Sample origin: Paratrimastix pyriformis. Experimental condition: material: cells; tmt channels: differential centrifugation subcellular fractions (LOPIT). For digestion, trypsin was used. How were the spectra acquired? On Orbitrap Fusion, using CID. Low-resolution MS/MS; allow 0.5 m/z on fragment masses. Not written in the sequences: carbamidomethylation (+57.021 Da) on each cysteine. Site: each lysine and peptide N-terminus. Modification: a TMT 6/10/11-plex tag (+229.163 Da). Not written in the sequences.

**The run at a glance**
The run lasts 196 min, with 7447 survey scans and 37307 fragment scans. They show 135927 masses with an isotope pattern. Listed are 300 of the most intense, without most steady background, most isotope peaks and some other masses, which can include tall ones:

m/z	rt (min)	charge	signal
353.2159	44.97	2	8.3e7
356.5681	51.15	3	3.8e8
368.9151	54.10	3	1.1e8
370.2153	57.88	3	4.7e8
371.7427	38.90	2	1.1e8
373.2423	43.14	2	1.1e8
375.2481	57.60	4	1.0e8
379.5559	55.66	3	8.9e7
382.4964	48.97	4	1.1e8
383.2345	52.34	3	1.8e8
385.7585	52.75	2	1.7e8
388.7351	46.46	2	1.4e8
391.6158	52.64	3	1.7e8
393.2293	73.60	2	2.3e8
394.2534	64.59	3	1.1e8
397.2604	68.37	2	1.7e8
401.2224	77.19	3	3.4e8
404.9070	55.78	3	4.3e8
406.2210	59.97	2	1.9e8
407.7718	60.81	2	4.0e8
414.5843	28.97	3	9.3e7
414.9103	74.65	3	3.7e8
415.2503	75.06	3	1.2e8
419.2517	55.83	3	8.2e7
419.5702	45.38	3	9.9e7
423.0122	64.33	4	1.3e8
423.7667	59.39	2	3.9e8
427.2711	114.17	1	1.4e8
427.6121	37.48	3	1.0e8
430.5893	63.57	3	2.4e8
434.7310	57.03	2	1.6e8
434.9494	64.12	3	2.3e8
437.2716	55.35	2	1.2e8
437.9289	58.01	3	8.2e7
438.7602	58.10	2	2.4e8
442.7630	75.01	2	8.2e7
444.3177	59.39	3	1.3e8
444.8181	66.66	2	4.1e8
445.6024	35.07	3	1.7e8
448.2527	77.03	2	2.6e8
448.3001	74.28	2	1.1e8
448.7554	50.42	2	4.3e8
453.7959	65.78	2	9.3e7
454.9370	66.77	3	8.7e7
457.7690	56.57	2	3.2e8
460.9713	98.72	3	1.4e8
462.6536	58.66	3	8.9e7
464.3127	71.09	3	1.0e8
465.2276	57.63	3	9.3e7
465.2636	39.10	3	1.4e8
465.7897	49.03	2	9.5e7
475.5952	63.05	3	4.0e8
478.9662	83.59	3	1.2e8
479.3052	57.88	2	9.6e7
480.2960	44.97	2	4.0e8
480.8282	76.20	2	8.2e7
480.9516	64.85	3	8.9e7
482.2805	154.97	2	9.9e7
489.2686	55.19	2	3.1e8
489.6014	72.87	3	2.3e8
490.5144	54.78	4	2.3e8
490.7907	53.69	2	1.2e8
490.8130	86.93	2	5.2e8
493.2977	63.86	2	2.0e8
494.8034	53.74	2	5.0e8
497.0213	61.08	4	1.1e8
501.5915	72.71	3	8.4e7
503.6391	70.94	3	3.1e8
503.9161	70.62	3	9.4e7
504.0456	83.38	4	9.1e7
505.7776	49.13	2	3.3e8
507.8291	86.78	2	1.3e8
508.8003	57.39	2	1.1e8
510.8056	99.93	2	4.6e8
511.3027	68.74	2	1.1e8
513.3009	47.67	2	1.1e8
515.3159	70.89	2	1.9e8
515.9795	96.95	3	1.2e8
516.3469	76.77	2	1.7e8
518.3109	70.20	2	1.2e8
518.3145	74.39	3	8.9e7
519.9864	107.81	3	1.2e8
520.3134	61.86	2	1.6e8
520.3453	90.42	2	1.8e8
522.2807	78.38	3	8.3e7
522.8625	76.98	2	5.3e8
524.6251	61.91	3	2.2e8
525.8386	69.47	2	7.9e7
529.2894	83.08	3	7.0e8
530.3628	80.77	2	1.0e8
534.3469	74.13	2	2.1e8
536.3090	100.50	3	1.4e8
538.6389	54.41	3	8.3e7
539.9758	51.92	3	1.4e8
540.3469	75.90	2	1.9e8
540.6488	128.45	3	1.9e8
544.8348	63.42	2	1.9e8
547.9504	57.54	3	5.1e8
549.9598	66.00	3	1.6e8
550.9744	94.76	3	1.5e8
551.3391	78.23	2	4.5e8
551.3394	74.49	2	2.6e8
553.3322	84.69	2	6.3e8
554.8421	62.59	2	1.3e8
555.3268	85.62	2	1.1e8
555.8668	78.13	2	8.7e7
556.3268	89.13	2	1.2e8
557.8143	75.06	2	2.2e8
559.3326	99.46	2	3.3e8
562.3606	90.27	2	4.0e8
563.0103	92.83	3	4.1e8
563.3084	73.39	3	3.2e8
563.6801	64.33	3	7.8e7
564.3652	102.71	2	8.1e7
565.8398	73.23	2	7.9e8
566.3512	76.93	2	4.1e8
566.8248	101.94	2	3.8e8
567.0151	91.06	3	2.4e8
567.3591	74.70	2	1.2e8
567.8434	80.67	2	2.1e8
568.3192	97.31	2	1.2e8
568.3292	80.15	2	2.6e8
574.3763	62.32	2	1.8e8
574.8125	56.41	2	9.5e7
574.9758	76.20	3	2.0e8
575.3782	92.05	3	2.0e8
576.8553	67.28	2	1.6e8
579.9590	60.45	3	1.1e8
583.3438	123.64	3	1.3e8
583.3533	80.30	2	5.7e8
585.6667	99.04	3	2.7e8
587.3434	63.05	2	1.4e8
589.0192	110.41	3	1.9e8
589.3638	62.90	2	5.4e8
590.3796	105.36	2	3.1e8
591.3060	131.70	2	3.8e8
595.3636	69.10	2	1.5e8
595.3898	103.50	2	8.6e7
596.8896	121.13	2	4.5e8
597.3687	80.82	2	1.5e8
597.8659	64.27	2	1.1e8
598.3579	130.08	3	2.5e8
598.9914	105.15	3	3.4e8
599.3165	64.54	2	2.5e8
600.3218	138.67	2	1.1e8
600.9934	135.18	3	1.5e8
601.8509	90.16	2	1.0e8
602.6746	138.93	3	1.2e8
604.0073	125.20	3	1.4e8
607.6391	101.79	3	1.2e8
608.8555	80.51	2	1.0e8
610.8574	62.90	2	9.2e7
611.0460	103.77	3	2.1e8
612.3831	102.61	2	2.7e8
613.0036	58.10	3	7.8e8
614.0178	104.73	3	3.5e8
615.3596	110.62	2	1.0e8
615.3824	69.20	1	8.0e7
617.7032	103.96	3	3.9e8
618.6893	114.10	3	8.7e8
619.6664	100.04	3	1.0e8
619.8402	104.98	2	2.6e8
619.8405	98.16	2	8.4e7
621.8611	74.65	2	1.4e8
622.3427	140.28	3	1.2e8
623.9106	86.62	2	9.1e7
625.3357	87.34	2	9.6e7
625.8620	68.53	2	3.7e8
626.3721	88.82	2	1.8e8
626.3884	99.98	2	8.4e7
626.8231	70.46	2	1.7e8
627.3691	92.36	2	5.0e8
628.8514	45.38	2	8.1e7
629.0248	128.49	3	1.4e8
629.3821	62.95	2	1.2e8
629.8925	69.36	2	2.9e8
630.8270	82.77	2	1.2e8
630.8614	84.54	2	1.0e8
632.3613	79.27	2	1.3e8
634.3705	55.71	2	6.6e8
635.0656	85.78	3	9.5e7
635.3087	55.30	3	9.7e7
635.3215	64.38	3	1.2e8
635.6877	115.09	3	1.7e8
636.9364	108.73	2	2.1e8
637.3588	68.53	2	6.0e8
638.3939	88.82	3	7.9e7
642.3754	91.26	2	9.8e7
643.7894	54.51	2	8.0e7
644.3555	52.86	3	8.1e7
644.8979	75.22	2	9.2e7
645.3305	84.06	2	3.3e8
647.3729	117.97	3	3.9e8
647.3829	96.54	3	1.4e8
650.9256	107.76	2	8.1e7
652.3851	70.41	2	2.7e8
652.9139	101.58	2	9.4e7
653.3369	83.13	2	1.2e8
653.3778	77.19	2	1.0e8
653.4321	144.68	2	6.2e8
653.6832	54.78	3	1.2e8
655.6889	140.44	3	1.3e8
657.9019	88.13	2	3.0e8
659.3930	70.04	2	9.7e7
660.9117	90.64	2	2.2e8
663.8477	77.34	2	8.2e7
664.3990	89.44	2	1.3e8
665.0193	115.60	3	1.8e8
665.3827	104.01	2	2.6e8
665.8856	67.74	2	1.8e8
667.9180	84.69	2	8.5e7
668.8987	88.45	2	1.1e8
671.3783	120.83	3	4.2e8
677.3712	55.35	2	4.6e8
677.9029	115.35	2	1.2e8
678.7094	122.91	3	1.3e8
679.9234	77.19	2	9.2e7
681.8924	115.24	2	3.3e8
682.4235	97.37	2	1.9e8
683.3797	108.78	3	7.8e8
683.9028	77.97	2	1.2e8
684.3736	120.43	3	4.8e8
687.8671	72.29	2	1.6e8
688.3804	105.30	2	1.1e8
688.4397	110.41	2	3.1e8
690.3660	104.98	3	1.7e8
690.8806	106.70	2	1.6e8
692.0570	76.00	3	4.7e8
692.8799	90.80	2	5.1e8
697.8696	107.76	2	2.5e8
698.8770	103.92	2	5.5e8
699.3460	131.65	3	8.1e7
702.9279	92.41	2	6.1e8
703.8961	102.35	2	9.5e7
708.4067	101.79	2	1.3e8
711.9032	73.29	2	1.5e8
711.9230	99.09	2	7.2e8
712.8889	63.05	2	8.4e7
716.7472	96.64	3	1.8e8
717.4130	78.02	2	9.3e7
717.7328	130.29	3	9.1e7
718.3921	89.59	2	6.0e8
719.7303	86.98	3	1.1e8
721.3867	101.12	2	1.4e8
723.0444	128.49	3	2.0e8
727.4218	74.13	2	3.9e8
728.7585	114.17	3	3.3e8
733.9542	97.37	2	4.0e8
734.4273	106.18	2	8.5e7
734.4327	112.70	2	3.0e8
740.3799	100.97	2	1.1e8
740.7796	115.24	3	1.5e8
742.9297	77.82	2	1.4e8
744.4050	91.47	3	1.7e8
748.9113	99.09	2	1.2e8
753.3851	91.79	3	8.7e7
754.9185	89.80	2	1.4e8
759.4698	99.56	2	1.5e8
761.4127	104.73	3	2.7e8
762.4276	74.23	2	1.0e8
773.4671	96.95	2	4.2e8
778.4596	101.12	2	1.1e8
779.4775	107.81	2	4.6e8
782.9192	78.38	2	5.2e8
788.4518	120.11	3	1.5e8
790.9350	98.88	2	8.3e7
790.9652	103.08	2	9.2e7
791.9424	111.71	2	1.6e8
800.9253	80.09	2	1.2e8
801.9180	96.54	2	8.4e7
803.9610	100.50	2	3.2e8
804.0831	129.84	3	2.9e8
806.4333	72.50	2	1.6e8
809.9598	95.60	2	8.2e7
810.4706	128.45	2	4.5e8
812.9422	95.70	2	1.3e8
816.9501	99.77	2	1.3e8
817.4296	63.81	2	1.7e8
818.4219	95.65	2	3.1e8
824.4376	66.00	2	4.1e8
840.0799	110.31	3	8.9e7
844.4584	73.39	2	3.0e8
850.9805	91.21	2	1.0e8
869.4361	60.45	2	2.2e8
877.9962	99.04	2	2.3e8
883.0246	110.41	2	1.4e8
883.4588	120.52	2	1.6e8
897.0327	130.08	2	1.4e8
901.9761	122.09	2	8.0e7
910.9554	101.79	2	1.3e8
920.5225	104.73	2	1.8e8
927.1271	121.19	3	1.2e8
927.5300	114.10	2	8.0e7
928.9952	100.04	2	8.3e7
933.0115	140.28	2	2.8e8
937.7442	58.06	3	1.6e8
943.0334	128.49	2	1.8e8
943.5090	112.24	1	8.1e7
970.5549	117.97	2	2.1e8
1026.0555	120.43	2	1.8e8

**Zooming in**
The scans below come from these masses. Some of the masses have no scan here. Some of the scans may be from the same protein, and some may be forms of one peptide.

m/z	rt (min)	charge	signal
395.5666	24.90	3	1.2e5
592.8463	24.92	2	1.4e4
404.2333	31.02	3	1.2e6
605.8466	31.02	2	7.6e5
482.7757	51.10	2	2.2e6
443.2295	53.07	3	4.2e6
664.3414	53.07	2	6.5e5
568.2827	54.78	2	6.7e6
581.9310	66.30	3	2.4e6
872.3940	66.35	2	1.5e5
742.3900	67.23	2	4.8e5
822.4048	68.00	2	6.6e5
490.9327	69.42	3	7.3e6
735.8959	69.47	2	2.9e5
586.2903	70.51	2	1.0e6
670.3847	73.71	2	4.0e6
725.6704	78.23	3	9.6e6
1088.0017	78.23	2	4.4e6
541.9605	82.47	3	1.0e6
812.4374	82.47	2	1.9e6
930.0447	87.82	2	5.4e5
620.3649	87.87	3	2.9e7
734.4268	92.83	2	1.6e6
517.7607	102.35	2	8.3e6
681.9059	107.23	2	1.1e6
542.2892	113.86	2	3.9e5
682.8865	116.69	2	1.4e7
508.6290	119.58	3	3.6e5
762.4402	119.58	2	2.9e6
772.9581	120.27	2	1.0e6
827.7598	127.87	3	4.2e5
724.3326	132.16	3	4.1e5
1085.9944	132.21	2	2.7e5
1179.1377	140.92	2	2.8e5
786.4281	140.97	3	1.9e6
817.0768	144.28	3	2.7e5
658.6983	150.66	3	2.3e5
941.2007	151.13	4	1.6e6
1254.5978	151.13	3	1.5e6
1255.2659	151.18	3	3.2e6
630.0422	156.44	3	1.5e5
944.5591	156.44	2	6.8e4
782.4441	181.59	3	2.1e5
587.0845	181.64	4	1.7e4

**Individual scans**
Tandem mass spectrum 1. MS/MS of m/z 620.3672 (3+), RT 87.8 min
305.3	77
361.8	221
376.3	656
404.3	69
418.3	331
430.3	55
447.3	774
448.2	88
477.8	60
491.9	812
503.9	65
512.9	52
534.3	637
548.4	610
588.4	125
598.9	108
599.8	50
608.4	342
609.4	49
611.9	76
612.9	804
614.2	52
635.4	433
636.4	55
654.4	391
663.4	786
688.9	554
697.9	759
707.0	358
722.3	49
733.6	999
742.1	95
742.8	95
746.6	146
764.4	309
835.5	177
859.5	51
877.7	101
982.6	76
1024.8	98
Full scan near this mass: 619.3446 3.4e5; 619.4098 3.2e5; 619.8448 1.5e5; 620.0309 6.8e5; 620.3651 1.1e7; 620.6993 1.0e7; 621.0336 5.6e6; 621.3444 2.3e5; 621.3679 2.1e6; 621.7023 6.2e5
Interpreted peaks: 305.3 b3²⁺, 361.8 b4²⁺, 376.3 y1, 418.3 b5²⁺, 447.3 y2, 448.2 y2 isotope, 491.9 b6²⁺, 503.9 y7-H2O²⁺, 512.9 y7²⁺, 534.3 y3, 548.4 b7²⁺, 609.4 b3, 612.9 b8²⁺, 635.4 y4, 636.4 y4 isotope, 654.4 b9-H2O²⁺, 663.4 b9²⁺, 697.9 b10-H2O²⁺, 707.0 b10²⁺, 722.3 b4, 733.6 b11-H2O²⁺, 764.4 y5, 835.5 b5, 859.5 y6-H2O, 877.7 y6, 982.6 b6
Assignment: QHNLIFIETSAK, near certain

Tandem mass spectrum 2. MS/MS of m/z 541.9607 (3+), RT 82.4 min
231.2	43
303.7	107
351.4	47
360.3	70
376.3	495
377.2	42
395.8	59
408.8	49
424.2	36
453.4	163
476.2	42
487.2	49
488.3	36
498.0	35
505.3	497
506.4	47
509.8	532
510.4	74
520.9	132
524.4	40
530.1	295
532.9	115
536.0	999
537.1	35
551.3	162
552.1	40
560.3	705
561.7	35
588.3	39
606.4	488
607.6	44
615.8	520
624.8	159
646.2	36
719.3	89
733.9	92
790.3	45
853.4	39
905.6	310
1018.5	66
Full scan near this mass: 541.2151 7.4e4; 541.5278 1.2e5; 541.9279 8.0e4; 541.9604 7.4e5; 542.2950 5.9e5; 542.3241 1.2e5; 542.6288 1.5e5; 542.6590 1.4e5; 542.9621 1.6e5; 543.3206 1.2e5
Interpreted peaks: 303.7 y3²⁺, 376.3 y1, 377.2 y1 isotope, 395.8 b6²⁺, 408.8 y5-H2O²⁺, 453.4 b7²⁺ or y6²⁺, 505.3 y2, 506.4 y2 isotope, 509.8 b8²⁺, 536.0 parent-H2O³⁺, 551.3 b9-H2O²⁺, 560.3 b9²⁺, 588.3 y3-H2O, 606.4 y3, 607.6 y3 isotope, 615.8 b10-H2O²⁺, 624.8 b10²⁺ or y9-H2O²⁺, 719.3 b5, 790.3 b6, 905.6 y6, 1018.5 b8
Assignment: AGMTEADLTEK, near certain

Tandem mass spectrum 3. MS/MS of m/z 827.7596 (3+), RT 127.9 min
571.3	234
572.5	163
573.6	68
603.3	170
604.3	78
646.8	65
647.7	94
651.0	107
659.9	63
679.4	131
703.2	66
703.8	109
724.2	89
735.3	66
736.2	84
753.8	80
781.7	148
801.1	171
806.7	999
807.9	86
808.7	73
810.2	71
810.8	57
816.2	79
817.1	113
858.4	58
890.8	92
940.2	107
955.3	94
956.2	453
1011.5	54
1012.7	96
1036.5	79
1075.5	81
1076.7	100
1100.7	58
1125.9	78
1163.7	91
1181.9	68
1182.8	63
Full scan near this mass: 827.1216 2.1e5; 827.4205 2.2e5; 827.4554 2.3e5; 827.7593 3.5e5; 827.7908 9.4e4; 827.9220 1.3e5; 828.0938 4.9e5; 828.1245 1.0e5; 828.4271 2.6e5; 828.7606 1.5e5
Interpreted peaks: 603.3 y5, 651.0 y11²⁺ or b9-H2O²⁺, 659.9 b9²⁺, 679.4 y12²⁺, 724.2 b10²⁺, 735.3 b4, 736.2 y13²⁺, 781.7 b11²⁺, 817.1 b12²⁺, 890.8 b13²⁺, 940.2 b14²⁺, 1011.5 b6, 1163.7 y10 or b8-H2O
Assignment: IFNMLYIGHQDAM[Oxidation]VPAYPR, near certain

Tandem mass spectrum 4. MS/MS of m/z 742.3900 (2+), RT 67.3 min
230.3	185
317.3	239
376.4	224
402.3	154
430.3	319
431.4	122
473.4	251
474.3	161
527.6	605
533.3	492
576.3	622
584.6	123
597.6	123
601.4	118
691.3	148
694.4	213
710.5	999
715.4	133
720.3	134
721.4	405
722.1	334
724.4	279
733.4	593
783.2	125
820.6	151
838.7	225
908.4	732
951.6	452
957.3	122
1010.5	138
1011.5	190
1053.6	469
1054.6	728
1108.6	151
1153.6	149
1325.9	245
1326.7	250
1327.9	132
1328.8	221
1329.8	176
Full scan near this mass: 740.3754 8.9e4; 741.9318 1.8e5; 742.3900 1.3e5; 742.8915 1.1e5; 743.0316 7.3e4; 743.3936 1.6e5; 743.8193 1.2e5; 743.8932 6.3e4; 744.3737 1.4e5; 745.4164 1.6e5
Interpreted peaks: 376.4 y1, 533.3 b3, 576.3 y3, 733.4 parent-H2O²⁺, 820.6 y5, 908.4 b6, 951.6 y6, 1108.6 b8, 1153.6 y8
Assignment: TSDMEDTVK, near certain

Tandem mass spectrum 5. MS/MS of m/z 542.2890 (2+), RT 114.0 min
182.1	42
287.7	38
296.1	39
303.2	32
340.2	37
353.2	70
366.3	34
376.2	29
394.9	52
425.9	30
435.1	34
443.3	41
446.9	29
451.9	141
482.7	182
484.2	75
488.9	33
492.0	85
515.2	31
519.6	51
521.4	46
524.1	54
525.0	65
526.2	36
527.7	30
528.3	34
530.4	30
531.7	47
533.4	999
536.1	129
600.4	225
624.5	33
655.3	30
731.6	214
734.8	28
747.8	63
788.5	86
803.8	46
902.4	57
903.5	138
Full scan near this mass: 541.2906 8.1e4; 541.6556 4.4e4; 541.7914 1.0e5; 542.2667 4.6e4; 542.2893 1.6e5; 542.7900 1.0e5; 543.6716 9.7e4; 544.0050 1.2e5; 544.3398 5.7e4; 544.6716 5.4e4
Interpreted peaks: 182.1 y1, 296.1 y2, 353.2 y3, 484.2 y4, 533.4 parent-H2O²⁺, 600.4 b4, 731.6 b5, 788.5 b6, 902.4 b7
Assignment: VSLAMGNY, near certain

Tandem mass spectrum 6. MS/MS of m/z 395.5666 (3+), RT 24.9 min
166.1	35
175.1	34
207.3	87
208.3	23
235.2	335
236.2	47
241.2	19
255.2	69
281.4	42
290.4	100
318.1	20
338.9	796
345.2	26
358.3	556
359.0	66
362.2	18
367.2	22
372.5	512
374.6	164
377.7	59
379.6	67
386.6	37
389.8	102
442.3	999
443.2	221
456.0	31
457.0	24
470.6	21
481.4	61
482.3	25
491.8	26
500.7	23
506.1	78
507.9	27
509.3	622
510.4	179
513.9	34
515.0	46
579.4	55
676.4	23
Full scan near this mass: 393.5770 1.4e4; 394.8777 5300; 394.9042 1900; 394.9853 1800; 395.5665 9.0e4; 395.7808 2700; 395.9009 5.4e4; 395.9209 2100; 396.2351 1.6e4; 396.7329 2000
Interpreted peaks: 175.1 y1, 290.4 y5²⁺, 338.9 y6²⁺, 345.2 y3, 372.5 b5²⁺ or b2, 389.8 parent-H2O³⁺, 442.3 y4, 443.2 y4 isotope, 481.4 a3, 506.1 b8²⁺, 509.3 b3, 510.4 b3 isotope, 579.4 y5, 676.4 y6
Assignment: AAHPHPAVR, near certain

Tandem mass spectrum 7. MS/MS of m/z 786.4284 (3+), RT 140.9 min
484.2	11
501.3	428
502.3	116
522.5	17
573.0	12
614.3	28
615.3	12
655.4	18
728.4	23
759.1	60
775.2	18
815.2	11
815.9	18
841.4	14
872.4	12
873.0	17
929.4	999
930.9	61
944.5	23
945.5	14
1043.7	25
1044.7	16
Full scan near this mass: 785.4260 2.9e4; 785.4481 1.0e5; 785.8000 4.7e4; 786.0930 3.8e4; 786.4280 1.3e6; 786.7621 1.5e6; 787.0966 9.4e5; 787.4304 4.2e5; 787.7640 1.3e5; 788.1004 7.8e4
Interpreted peaks: 501.3 y4, 502.3 y4 isotope, 614.3 y5, 728.4 y6, 759.1 b11²⁺, 929.4 b14²⁺, 944.5 b6, 945.5 b6 isotope, 1043.7 b7, 1044.7 b7 isotope
Assignment: NLWTSIVTDQELNIPTQR, very likely

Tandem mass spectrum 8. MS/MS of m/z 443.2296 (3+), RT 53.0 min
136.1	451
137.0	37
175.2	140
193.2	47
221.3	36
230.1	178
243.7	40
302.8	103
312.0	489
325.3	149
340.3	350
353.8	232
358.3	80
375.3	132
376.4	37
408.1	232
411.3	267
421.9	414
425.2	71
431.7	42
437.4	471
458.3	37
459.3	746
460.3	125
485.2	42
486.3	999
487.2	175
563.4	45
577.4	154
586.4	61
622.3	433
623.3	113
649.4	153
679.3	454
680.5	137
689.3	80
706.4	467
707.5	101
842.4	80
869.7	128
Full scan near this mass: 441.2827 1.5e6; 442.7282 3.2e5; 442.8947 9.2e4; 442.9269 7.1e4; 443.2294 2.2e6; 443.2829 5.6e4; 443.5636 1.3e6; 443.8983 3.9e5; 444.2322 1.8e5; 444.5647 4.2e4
Interpreted peaks: 136.1 imm. Y, 175.2 y1, 230.1 y3²⁺, 243.7 b3²⁺, 312.0 y2 or y4²⁺, 325.3 b4²⁺, 340.3 y5²⁺, 353.8 b5²⁺, 358.3 b2, 421.9 y6²⁺, 437.4 parent-H2O³⁺, 458.3 a3, 459.3 y3, 460.3 y3 isotope, 486.3 b3, 487.2 b3 isotope, 577.4 b8²⁺, 622.3 y4, 623.3 y4 isotope, 649.4 b4, 679.3 y5, 689.3 b5-NH3, 706.4 b5, 707.5 b5 isotope, 842.4 y6
Assignment: AGQYGYFHR, near certain

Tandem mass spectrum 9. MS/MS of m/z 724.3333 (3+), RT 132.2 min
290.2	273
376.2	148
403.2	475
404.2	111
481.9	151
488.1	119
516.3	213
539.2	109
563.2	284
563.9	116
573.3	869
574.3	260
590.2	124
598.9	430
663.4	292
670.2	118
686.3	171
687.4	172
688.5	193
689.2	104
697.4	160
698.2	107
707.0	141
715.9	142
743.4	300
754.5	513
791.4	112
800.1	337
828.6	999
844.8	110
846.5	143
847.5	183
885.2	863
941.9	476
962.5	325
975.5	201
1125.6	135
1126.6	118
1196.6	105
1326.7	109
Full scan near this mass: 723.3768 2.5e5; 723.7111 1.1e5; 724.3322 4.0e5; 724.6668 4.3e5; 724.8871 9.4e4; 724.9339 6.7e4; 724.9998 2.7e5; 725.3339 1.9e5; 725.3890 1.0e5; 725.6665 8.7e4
Interpreted peaks: 290.2 y2, 403.2 y3, 404.2 y3 isotope, 481.9 b5²⁺, 488.1 y8²⁺, 516.3 y4, 563.2 b6²⁺, 573.3 y5, 574.3 y5 isotope, 598.9 b7²⁺, 686.3 y6, 687.4 b3, 743.4 b9²⁺, 800.1 b10²⁺, 828.6 b11²⁺, 846.5 y7, 847.5 b4, 885.2 b12²⁺, 941.9 b13²⁺, 962.5 b5, 975.5 y8, 1196.6 b7
Assignment: FYM[Oxidation]CDYAECLGILDR, near certain

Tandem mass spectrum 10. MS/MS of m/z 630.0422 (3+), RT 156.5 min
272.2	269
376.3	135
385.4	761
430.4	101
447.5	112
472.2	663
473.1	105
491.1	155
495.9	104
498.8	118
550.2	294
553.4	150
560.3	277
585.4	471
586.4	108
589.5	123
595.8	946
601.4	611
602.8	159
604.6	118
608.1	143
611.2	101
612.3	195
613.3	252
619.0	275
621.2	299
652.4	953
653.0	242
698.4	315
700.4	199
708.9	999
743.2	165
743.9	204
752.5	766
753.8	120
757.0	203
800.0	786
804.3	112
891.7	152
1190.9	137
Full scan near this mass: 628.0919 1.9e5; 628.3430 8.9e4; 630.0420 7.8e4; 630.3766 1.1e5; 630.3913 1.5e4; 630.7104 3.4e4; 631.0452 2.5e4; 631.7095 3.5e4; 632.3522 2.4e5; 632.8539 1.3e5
Interpreted peaks: 272.2 y2, 385.4 y3, 472.2 y4, 473.1 y4 isotope, 495.9 b8²⁺, 560.3 b9²⁺, 585.4 y5, 586.4 y5 isotope, 589.5 b3, 595.8 b10²⁺, 652.4 b11²⁺, 698.4 y6, 708.9 b12²⁺, 752.5 b13²⁺, 800.0 b14-H2O²⁺, 891.7 b7
Assignment: VFLTSGGVEAILSLPR, very likely

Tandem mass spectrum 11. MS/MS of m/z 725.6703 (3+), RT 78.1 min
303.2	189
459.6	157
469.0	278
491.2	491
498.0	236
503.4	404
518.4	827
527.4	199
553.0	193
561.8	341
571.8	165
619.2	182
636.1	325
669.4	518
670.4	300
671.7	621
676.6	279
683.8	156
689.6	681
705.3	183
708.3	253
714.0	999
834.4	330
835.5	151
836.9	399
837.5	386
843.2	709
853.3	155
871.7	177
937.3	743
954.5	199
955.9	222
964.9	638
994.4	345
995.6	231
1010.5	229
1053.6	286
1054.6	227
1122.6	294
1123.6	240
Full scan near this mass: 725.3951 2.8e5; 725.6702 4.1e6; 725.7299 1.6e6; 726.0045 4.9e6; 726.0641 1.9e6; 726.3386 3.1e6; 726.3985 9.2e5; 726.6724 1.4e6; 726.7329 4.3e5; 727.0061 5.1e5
Interpreted peaks: 491.2 y5, 498.0 y9²⁺, 527.4 b7²⁺, 553.0 y10-H2O²⁺, 561.8 y10²⁺, 619.2 y6, 669.4 b3, 671.7 b9²⁺, 705.3 y13²⁺, 834.4 y8, 843.2 b12²⁺, 871.7 b13²⁺, 954.5 b6, 994.4 y9, 995.6 y9 isotope, 1053.6 b7, 1054.6 b7 isotope, 1122.6 y10, 1123.6 y10 isotope
Assignment: EFYPSTVQCTNQGSDGR, near certain

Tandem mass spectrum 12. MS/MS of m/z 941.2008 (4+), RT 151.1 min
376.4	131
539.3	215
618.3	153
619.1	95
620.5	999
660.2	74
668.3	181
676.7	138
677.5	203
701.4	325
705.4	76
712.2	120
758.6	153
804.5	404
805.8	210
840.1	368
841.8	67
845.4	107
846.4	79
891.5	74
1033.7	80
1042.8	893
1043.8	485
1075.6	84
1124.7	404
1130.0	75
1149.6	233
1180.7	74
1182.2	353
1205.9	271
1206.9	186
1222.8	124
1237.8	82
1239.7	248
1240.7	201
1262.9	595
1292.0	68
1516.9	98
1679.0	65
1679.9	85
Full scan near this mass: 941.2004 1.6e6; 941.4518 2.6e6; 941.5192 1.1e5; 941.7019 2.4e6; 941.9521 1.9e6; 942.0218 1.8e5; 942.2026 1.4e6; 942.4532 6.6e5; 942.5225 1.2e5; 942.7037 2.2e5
Interpreted peaks: 376.4 y1, 539.3 y2, 618.3 b4, 620.5 y9²⁺, 668.3 y3, 705.4 b5, 758.6 b12²⁺, 804.5 b6, 840.1 b13²⁺, 891.5 b7, 1033.7 y16-H2O²⁺ or b8-H2O, 1042.8 y16²⁺, 1180.7 b9, 1205.9 b19²⁺, 1237.8 b10, 1239.7 y9, 1240.7 y9 isotope, 1292.0 y20²⁺, 1679.0 b13, 1679.9 b13 isotope
Assignment: FGALSVSCEGYDYPDDQYILPGSCGLEYK, very likely

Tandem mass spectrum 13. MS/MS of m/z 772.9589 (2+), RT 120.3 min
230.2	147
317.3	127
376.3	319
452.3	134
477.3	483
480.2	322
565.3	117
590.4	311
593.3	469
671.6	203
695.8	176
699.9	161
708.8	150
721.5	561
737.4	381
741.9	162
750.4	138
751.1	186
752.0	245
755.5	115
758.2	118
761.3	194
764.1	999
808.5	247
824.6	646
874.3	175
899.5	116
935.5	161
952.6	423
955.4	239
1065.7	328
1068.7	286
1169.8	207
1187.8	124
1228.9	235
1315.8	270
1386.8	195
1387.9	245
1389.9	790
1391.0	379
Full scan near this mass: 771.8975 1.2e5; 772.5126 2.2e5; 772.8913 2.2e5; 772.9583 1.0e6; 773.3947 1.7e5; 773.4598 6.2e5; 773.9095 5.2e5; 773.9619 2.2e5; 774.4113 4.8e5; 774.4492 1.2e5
Interpreted peaks: 317.3 b1, 376.3 y1, 452.3 a2, 477.3 y2, 480.2 b2, 565.3 a3, 590.4 y3, 593.3 b3, 721.5 b4, 737.4 y4, 764.1 parent-H2O²⁺, 808.5 b5, 824.6 y5, 935.5 y6-NH3, 952.6 y6, 955.4 b6, 1065.7 y7, 1068.7 b7, 1228.9 y8
Assignment: SYLQSFLTK, near certain

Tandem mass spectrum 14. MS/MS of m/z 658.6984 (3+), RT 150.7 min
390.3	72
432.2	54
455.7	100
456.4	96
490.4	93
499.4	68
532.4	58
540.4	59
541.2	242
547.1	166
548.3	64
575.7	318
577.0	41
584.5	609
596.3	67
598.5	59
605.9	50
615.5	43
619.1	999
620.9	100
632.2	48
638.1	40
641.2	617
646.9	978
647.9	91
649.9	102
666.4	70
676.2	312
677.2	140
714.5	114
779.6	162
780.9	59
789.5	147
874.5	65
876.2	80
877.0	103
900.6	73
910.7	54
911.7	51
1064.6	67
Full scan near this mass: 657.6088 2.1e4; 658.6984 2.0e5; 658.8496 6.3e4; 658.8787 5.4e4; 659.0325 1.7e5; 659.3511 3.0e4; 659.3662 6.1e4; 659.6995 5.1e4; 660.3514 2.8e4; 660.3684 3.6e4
Interpreted peaks: 432.2 y3, 456.4 b2, 490.4 b7-H2O²⁺, 499.4 b7²⁺, 547.1 y4, 548.3 y4 isotope, 584.5 b9-H2O²⁺, 598.5 y10²⁺, 641.2 b10-H2O²⁺, 649.9 b10²⁺, 666.4 b4, 676.2 y5, 677.2 y5 isotope, 714.5 b11²⁺, 779.6 b5, 789.5 y6, 876.2 y7, 900.6 b14²⁺, 910.7 b6, 1064.6 y9
Assignment: ILPLLMSTSLEDQER, very likely

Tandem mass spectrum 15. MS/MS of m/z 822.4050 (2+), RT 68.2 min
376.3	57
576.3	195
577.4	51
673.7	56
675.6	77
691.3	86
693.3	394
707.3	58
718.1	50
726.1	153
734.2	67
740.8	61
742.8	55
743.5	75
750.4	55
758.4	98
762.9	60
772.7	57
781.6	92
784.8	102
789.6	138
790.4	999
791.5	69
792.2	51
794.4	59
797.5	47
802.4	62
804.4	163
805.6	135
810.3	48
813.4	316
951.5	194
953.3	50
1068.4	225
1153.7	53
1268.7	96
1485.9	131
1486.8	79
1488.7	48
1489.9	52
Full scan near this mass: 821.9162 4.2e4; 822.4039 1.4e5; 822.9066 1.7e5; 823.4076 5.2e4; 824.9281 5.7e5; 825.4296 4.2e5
Relative to scan 4, the neutral mass is about 160.03 Da heavier. Recurring here: that scan's y1, y3 and y6. Shifted by that mass: scan 4's b3 to 693.3 (b4 here), b6 to 1068.4 (b7 here), b8 to 1268.7 (b9 here).
Interpreted peaks: 376.3 y1, 576.3 y3, 691.3 y4, 693.3 b4, 802.4 y5-H2O, 813.4 parent-H2O²⁺, 951.5 y6, 953.3 b6, 1068.4 b7, 1268.7 b9
Assignment: CTSDMEDTVK, near certain

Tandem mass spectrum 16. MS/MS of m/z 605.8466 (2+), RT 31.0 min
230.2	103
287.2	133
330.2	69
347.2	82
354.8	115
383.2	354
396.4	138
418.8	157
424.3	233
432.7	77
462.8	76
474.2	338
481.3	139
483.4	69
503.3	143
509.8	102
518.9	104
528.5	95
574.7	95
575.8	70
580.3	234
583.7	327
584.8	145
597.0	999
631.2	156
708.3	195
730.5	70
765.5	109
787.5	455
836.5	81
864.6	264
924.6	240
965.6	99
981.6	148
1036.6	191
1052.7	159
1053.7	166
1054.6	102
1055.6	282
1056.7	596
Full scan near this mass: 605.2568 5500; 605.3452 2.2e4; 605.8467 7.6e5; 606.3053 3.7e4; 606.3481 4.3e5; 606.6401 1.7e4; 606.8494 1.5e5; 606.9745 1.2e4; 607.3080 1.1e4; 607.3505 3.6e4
Interpreted peaks: 287.2 b1, 330.2 y3-NH3, 347.2 y3, 354.8 b5²⁺, 383.2 b6²⁺, 396.4 a2, 424.3 b2, 432.7 b7²⁺, 462.8 y9²⁺, 481.3 b3, 483.4 b8²⁺, 503.3 y5, 518.9 b9²⁺, 580.3 b4, 597.0 parent-H2O²⁺, 708.3 b5, 730.5 y7, 765.5 b6, 787.5 y8, 836.5 a7, 864.6 b7, 924.6 y9, 965.6 b8, 1036.6 b9
Assignment: GHGVQGVTAR, near certain

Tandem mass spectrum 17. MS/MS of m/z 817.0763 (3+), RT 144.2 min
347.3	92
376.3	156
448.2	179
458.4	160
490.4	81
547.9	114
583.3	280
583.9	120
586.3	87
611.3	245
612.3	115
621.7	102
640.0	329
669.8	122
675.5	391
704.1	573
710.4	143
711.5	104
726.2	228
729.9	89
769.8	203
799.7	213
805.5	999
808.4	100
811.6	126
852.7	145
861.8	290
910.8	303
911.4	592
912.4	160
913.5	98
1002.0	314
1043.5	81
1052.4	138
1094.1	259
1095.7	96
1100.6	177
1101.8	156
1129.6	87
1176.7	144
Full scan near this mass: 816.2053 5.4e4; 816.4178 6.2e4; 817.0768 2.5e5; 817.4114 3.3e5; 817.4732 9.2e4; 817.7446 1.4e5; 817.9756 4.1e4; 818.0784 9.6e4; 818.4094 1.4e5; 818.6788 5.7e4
Interpreted peaks: 347.3 y3, 448.2 y4, 586.3 y11²⁺, 611.3 y5, 612.3 y5 isotope, 640.0 b9²⁺, 675.5 b10²⁺, 704.1 b11²⁺, 710.4 y6, 769.8 b12²⁺, 910.8 b15-H2O²⁺, 1002.0 b16²⁺, 1043.5 y9, 1052.4 b17²⁺, 1100.6 y10, 1101.8 y10 isotope
Assignment: TDQEYIDALAGMTTVYTTAR, very likely

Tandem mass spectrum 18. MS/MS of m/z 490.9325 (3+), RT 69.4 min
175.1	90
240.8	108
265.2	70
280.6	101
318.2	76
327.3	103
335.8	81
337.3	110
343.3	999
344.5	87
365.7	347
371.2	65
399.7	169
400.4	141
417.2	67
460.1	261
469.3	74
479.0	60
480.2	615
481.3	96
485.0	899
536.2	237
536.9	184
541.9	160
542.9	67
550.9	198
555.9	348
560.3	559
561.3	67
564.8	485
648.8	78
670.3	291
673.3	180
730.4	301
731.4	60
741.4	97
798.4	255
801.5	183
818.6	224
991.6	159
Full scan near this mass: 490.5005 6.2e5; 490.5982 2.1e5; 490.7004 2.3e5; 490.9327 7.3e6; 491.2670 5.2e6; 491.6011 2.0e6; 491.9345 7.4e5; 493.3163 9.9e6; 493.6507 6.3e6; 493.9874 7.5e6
Interpreted peaks: 175.1 y1, 240.8 y4²⁺, 280.6 b3²⁺, 335.8 y5²⁺, 337.3 b4²⁺, 343.3 y3, 365.7 b5²⁺, 371.2 y6²⁺, 399.7 y7²⁺, 480.2 y4, 481.3 y4 isotope, 485.0 parent-H2O³⁺, 536.2 y9²⁺, 555.9 b8-H2O²⁺, 560.3 b3, 561.3 b3 isotope, 564.8 b8²⁺, 648.8 b10²⁺, 670.3 y5, 673.3 b4, 730.4 b5, 731.4 b5 isotope, 741.4 y6, 798.4 y7, 801.5 b6, 991.6 b7
Assignment: VACIGAW[Trp->Kynurenin]HPAR, very likely

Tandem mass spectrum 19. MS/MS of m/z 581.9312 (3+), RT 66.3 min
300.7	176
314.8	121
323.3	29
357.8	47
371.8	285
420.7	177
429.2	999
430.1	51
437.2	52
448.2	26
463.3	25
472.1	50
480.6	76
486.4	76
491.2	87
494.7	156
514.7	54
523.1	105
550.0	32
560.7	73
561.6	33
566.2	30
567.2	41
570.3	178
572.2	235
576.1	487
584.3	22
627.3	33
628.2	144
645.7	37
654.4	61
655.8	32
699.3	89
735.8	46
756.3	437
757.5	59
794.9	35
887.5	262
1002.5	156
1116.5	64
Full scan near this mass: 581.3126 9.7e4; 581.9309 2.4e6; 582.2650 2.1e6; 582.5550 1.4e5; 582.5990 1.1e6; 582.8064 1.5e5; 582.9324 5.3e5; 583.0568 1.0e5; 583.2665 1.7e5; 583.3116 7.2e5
Interpreted peaks: 314.8 b3²⁺, 371.8 b4²⁺, 429.2 b5²⁺, 437.2 y3, 463.3 a2, 491.2 b2, 494.7 b6²⁺, 523.1 b7²⁺, 566.2 y4-H2O, 567.2 y4-NH3, 572.2 b8-NH3²⁺ or b8-H2O²⁺, 576.1 parent-H2O³⁺, 584.3 y4, 627.3 y10²⁺, 628.2 b3, 654.4 b9²⁺, 699.3 y5, 735.8 b10²⁺, 756.3 y6, 757.5 y6 isotope, 887.5 y7, 1002.5 y8, 1116.5 y9
Assignment: TCHNDMGDFYVR, near certain

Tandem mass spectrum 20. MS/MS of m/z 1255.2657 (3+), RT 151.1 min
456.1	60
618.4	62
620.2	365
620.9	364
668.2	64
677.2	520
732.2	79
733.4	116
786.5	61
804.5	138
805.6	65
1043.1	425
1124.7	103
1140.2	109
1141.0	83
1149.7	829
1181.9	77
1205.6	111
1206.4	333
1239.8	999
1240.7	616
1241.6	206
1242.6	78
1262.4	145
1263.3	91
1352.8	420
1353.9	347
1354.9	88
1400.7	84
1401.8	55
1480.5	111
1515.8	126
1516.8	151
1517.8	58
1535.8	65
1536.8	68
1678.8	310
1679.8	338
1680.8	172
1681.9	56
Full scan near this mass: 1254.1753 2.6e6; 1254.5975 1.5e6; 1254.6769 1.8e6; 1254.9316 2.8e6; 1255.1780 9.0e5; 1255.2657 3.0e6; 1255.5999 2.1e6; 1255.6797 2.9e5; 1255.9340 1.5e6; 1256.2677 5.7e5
Interpreted peaks: 618.4 b4, 677.2 y10²⁺, 733.4 y11²⁺, 786.5 b6-H2O, 804.5 b6, 805.6 b6 isotope, 1140.2 b18-H2O²⁺, 1181.9 y18²⁺, 1205.6 b19²⁺, 1239.8 y9, 1240.7 y9 isotope, 1262.4 b20²⁺, 1352.8 y10, 1353.9 y10 isotope, 1400.7 b11, 1401.8 b11 isotope, 1515.8 b12, 1678.8 b13, 1679.8 b13 isotope
Assignment: FGALSVSCEGYDYPDDQYILPGSCGLEYK via the M+2 peak, toss-up / FGALSVSCEGYDYPDDQ[Deamidated]YILPGSCGLEYK via the M+1 peak, long shot
A deamidated peptide is hard to tell from a heavier isotope of the unmodified one.

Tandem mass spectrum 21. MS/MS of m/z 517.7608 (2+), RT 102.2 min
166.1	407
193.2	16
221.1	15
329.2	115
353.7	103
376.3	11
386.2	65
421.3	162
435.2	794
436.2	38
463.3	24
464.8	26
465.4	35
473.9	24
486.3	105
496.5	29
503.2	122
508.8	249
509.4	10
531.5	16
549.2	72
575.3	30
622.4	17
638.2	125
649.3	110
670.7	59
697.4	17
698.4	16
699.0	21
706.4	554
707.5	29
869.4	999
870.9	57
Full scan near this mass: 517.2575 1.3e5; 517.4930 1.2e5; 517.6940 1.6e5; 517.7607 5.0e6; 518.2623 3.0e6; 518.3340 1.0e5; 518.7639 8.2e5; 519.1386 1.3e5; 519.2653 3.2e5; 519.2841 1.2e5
Against scan 8, the neutral mass is about 293.16 Da lighter. Recurring here: that scan's b3, b4 and b5. Shifted by that mass: that scan's y3 to 166.1 (y1 here), y4 to 329.2 (y2 here), y5 to 386.2 (y3 here), y6 to 549.2 (y4 here).
Interpreted peaks: 166.1 y1, 329.2 y2, 386.2 y3, 486.3 b3, 508.8 parent-H2O²⁺, 549.2 y4, 649.3 b4, 706.4 b5, 707.5 b5 isotope, 869.4 b6
Assignment: AGQYGYF, near certain

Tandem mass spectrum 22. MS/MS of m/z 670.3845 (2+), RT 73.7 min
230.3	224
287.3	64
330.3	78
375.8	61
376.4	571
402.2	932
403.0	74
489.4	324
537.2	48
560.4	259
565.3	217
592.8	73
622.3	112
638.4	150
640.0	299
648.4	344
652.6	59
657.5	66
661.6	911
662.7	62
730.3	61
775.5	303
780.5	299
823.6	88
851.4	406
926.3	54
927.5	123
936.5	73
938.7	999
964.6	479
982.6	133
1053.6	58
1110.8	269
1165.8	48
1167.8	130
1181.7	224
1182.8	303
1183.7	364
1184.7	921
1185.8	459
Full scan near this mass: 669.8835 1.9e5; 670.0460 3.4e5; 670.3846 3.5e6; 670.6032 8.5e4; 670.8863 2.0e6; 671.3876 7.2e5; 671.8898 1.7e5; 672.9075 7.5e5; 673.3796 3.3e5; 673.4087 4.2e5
Interpreted peaks: 287.3 b1, 376.4 y1, 402.2 b2, 403.0 b2 isotope, 489.4 y2, 537.2 a3, 560.4 y3, 565.3 b3, 638.4 a4, 657.5 y4-NH3, 661.6 parent-H2O²⁺, 775.5 y5, 780.5 b5, 851.4 b6, 936.5 a7, 938.7 y6, 964.6 b7, 1053.6 y7
Assignment: GDYTNALK, near certain

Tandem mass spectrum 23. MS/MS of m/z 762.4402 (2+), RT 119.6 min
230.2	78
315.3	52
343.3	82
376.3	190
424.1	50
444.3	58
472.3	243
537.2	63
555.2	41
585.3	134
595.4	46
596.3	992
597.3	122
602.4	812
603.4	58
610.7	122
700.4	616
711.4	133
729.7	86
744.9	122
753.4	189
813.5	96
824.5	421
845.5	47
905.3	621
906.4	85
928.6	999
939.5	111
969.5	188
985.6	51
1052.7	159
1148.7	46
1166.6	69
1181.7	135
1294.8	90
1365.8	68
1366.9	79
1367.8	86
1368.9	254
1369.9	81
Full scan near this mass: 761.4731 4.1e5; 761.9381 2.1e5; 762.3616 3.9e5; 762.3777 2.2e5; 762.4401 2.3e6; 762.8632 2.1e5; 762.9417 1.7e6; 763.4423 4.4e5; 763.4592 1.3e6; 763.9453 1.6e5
Interpreted peaks: 315.3 a1, 343.3 b1, 376.3 y1, 444.3 a2, 472.3 b2, 585.3 b3, 596.3 y3, 597.3 y3 isotope, 700.4 b4, 711.4 y4, 753.4 parent-H2O²⁺, 813.5 b5, 824.5 y5, 928.6 b6, 939.5 y6, 985.6 b7, 1052.7 y7, 1148.7 b8, 1181.7 y8
Assignment: LEIDLN[Deamidated]GYK, near certain

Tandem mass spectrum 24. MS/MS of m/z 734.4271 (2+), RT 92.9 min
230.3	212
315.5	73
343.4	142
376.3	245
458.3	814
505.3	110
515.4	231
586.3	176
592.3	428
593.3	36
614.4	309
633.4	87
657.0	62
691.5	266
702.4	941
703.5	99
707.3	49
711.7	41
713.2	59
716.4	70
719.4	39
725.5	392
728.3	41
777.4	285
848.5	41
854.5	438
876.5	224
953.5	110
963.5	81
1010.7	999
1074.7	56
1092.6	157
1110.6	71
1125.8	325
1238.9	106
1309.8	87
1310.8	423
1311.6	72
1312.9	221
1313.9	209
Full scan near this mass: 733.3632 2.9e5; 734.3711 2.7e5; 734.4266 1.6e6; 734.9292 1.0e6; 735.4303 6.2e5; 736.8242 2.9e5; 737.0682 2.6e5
Interpreted peaks: nothing assigned
Assignment: no confident match

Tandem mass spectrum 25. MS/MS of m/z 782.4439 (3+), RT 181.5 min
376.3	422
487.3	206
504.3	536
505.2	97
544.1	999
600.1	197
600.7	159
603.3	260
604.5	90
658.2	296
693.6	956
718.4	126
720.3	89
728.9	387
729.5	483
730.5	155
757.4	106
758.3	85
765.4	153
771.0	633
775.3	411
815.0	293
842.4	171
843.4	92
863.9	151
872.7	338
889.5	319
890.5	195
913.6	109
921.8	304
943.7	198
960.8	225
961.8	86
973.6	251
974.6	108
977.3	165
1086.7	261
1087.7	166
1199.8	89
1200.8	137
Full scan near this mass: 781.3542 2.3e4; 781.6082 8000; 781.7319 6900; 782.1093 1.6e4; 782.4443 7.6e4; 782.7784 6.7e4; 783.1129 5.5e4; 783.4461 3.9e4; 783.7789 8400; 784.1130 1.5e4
Interpreted peaks: 376.3 y1, 487.3 y2-NH3 or b7²⁺, 504.3 y2, 505.2 y2 isotope, 600.7 b9²⁺, 603.3 y3, 604.5 y3 isotope, 658.2 b10²⁺, 693.6 b11²⁺, 718.4 y4, 728.9 b12²⁺, 729.5 b5, 730.5 b5 isotope, 757.4 y5-H2O, 775.3 y5, 842.4 b6, 843.4 b6 isotope, 889.5 y6, 890.5 y6 isotope, 921.8 b16²⁺, 960.8 y7, 961.8 y7 isotope, 973.6 b7, 974.6 b7 isotope, 1086.7 b8, 1087.7 b8 isotope, 1199.8 b9
Assignment: TADLVLMILDAANGDVQK, near certain

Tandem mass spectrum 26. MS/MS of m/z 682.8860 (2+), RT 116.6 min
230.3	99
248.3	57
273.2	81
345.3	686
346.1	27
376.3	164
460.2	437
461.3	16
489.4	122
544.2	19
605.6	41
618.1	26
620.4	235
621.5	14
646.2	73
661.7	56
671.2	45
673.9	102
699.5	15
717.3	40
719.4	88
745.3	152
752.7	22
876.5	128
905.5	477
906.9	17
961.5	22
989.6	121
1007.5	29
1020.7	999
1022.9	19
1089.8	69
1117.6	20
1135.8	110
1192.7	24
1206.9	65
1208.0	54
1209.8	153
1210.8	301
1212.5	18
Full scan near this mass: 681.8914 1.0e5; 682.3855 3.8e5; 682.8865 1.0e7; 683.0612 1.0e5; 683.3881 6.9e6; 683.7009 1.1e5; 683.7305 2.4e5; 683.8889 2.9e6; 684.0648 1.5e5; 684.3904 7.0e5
Interpreted peaks: 345.3 b1, 376.3 y1, 460.2 b2, 461.3 b2 isotope, 489.4 y2, 618.1 a3, 620.4 y3, 621.5 y3 isotope, 646.2 b3, 673.9 parent-H2O²⁺, 717.3 a4, 719.4 y4, 745.3 b4, 876.5 b5, 905.5 y5, 961.5 a6, 989.6 b6, 1020.7 y6
Assignment: N[Deamidated]DWVMLK, near certain

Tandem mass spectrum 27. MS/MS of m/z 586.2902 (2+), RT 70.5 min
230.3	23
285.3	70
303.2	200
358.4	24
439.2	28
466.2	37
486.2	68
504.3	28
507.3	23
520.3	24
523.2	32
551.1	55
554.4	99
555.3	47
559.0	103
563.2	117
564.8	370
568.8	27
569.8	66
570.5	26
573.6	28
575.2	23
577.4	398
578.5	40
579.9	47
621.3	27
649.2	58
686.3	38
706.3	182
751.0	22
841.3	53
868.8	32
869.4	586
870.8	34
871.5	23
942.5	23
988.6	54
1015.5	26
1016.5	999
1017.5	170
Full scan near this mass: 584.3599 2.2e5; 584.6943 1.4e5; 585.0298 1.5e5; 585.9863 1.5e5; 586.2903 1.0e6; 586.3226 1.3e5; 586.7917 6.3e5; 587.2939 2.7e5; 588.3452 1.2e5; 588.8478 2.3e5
Against scan 21, this peptide measures about 137.06 Da heavier. Recurring here: that scan's b3, b4, b5 and b6. Shifted by that mass: scan 21's y1 to 303.2 (y2 here), y2 to 466.2 (y3 here), y3 to 523.2 (y4 here), y4 to 686.3 (y5 here).
Interpreted peaks: 303.2 y2, 466.2 y3, 486.2 b3, 523.2 y4, 577.4 parent-H2O²⁺, 621.3 a4, 649.2 b4, 686.3 y5, 706.3 b5, 869.4 b6, 871.5 y7, 1016.5 b7, 1017.5 b7 isotope
Assignment: AGQYGYFH, near certain

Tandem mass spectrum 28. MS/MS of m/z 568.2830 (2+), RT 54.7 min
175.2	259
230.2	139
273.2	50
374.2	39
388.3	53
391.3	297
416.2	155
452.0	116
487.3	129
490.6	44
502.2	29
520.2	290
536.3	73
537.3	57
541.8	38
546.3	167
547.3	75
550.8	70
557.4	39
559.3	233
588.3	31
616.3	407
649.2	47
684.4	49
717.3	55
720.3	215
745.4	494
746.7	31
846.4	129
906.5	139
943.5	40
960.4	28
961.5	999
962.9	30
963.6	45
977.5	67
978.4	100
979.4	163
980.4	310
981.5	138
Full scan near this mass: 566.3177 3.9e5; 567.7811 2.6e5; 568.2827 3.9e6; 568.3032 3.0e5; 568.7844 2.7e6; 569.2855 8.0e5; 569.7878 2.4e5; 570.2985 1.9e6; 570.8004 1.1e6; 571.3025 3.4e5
Interpreted peaks: 175.2 y1, 273.2 y2-NH3, 374.2 y3-NH3, 388.3 a1, 391.3 y3, 416.2 b1, 487.3 b2, 502.2 y4-H2O, 520.2 y4, 559.3 parent-H2O²⁺, 588.3 a3, 616.3 b3, 649.2 y5, 717.3 a4, 720.3 y6, 745.4 b4, 846.4 b5, 943.5 b6-H2O, 961.5 b6
Assignment: WAEETDR, near certain

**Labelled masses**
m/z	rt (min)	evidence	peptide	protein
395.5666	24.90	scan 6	AAHPHPAVR	Ankyrin repeat protein (A0ABQ8ULU4)
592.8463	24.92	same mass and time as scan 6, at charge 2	AAHPHPAVR	Ankyrin repeat protein (A0ABQ8ULU4)
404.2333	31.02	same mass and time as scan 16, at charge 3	GHGVQGVTAR	60S ribosomal protein L3 (A0ABQ8UBZ4)
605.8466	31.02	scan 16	GHGVQGVTAR	60S ribosomal protein L3 (A0ABQ8UBZ4)
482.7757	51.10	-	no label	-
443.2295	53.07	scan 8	AGQYGYFHR	60S ribosomal protein L3 (A0ABQ8UBZ4)
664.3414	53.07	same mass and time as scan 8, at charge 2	AGQYGYFHR	60S ribosomal protein L3 (A0ABQ8UBZ4)
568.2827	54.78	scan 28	WAEETDR	COP9 signalosome complex subunit 1 (A0ABQ8UWF7)
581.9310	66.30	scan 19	TCHNDMGDFYVR	COP9 signalosome complex subunit 1 (A0ABQ8UWF7)
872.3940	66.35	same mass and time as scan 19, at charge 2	TCHNDMGDFYVR	COP9 signalosome complex subunit 1 (A0ABQ8UWF7)
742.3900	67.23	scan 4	TSDMEDTVK	Store-operated calcium entry-associated regulatory factor (A0ABQ8UUC9)
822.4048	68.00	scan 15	CTSDMEDTVK	Store-operated calcium entry-associated regulatory factor (A0ABQ8UUC9)
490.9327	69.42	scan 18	VACIGAW[Trp->Kynurenin]HPAR	60S ribosomal protein L3 (A0ABQ8UBZ4)
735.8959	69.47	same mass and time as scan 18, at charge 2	VACIGAW[Trp->Kynurenin]HPAR	60S ribosomal protein L3 (A0ABQ8UBZ4)
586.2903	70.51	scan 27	AGQYGYFH	60S ribosomal protein L3 (A0ABQ8UBZ4)
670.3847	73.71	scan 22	GDYTNALK	COP9 signalosome complex subunit 1 (A0ABQ8UWF7)
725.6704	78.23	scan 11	EFYPSTVQCTNQGSDGR	Store-operated calcium entry-associated regulatory factor (A0ABQ8UUC9)
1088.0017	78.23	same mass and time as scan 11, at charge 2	EFYPSTVQCTNQGSDGR	Store-operated calcium entry-associated regulatory factor (A0ABQ8UUC9)
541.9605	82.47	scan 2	AGMTEADLTEK	60S ribosomal protein L3 (A0ABQ8UBZ4)
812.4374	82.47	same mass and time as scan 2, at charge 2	AGMTEADLTEK	60S ribosomal protein L3 (A0ABQ8UBZ4)
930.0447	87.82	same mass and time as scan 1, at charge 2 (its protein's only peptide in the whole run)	QHNLIFIETSAK	Ras-related protein Rab-2B (A0ABQ8UGR3) (rests on one peptide)
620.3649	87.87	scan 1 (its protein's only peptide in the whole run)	QHNLIFIETSAK	Ras-related protein Rab-2B (A0ABQ8UGR3) (rests on one peptide)
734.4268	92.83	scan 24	no label	-
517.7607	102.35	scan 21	AGQYGYF	60S ribosomal protein L3 (A0ABQ8UBZ4)
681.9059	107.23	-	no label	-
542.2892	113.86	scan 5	VSLAMGNY	COP9 signalosome complex subunit 1 (A0ABQ8UWF7)
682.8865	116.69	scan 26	N[Deamidated]DWVMLK	60S ribosomal protein L3 (A0ABQ8UBZ4)
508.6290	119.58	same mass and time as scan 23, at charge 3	LEIDLN[Deamidated]GYK	COP9 signalosome complex subunit 1 (A0ABQ8UWF7)
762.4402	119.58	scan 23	LEIDLN[Deamidated]GYK	COP9 signalosome complex subunit 1 (A0ABQ8UWF7)
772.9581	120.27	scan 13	SYLQSFLTK	COP9 signalosome complex subunit 1 (A0ABQ8UWF7)
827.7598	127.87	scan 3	IFNMLYIGHQDAM[Oxidation]VPAYPR	Splicing factor 3B subunit 1 (A0ABQ8UEZ7)
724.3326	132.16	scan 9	FYM[Oxidation]CDYAECLGILDR	COP9 signalosome complex subunit 1 (A0ABQ8UWF7)
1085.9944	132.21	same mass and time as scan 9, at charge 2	FYM[Oxidation]CDYAECLGILDR	COP9 signalosome complex subunit 1 (A0ABQ8UWF7)
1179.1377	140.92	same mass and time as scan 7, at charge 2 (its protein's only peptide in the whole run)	NLWTSIVTDQELNIPTQR	Sey1/RHD3-like three-helix bundle domain-containing protein (A0ABQ8UDY4) (rests on one peptide)
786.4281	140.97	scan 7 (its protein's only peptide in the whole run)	NLWTSIVTDQELNIPTQR	Sey1/RHD3-like three-helix bundle domain-containing protein (A0ABQ8UDY4) (rests on one peptide)
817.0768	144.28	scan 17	TDQEYIDALAGMTTVYTTAR	Viral a-type inclusion protein (A0ABQ8U2U8)
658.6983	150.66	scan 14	ILPLLMSTSLEDQER	Splicing factor 3B subunit 1 (A0ABQ8UEZ7)
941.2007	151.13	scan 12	FGALSVSCEGYDYPDDQYILPGSCGLEYK	Store-operated calcium entry-associated regulatory factor (A0ABQ8UUC9)
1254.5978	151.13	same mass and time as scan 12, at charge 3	FGALSVSCEGYDYPDDQYILPGSCGLEYK	Store-operated calcium entry-associated regulatory factor (A0ABQ8UUC9)
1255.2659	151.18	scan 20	FGALSVSCEGYDYPDDQYILPGSCGLEYK via the M+2 peak (uncertain)	Store-operated calcium entry-associated regulatory factor (A0ABQ8UUC9)
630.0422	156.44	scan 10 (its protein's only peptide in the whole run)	VFLTSGGVEAILSLPR	Uncharacterized protein (A0ABQ8UEW4) (rests on one peptide)
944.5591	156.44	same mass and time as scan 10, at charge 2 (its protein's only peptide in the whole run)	VFLTSGGVEAILSLPR	Uncharacterized protein (A0ABQ8UEW4) (rests on one peptide)
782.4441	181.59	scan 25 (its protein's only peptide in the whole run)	TADLVLMILDAANGDVQK	Developmentally-regulated GTP-binding protein 2 (A0ABQ8UM67) (rests on one peptide)
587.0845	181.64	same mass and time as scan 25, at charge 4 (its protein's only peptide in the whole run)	TADLVLMILDAANGDVQK	Developmentally-regulated GTP-binding protein 2 (A0ABQ8UM67) (rests on one peptide)

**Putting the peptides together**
- Scans 2, 8, 16, 18, 21, 26 and 27: 7 peptides of 60S ribosomal protein L3 (PAPYR_9099, A0ABQ8UBZ4). These scans cover residues 218-227, 244-254, 262-270, 289-299 and 315-321 of its 390 residues.
- Scans 3 and 14: 2 peptides of Splicing factor 3B subunit 1 (PAPYR_8984, A0ABQ8UEZ7). These scans cover residues 75-89 and 822-840 of its 858 residues.
- Scans 4, 11, 12, 15 and 20: 4 peptides of Store-operated calcium entry-associated regulatory factor (PAPYR_746, A0ABQ8UUC9). These scans cover residues 75-91 and 97-135 of its 345 residues.
- Scans 5, 9, 13, 19, 22, 23 and 28: 7 peptides of COP9 signalosome complex subunit 1 (PAPYR_806, A0ABQ8UWF7). These scans cover residues 116-122, 131-139, 149-160, 162-169, 194-210 and 317-331 of its 373 residues.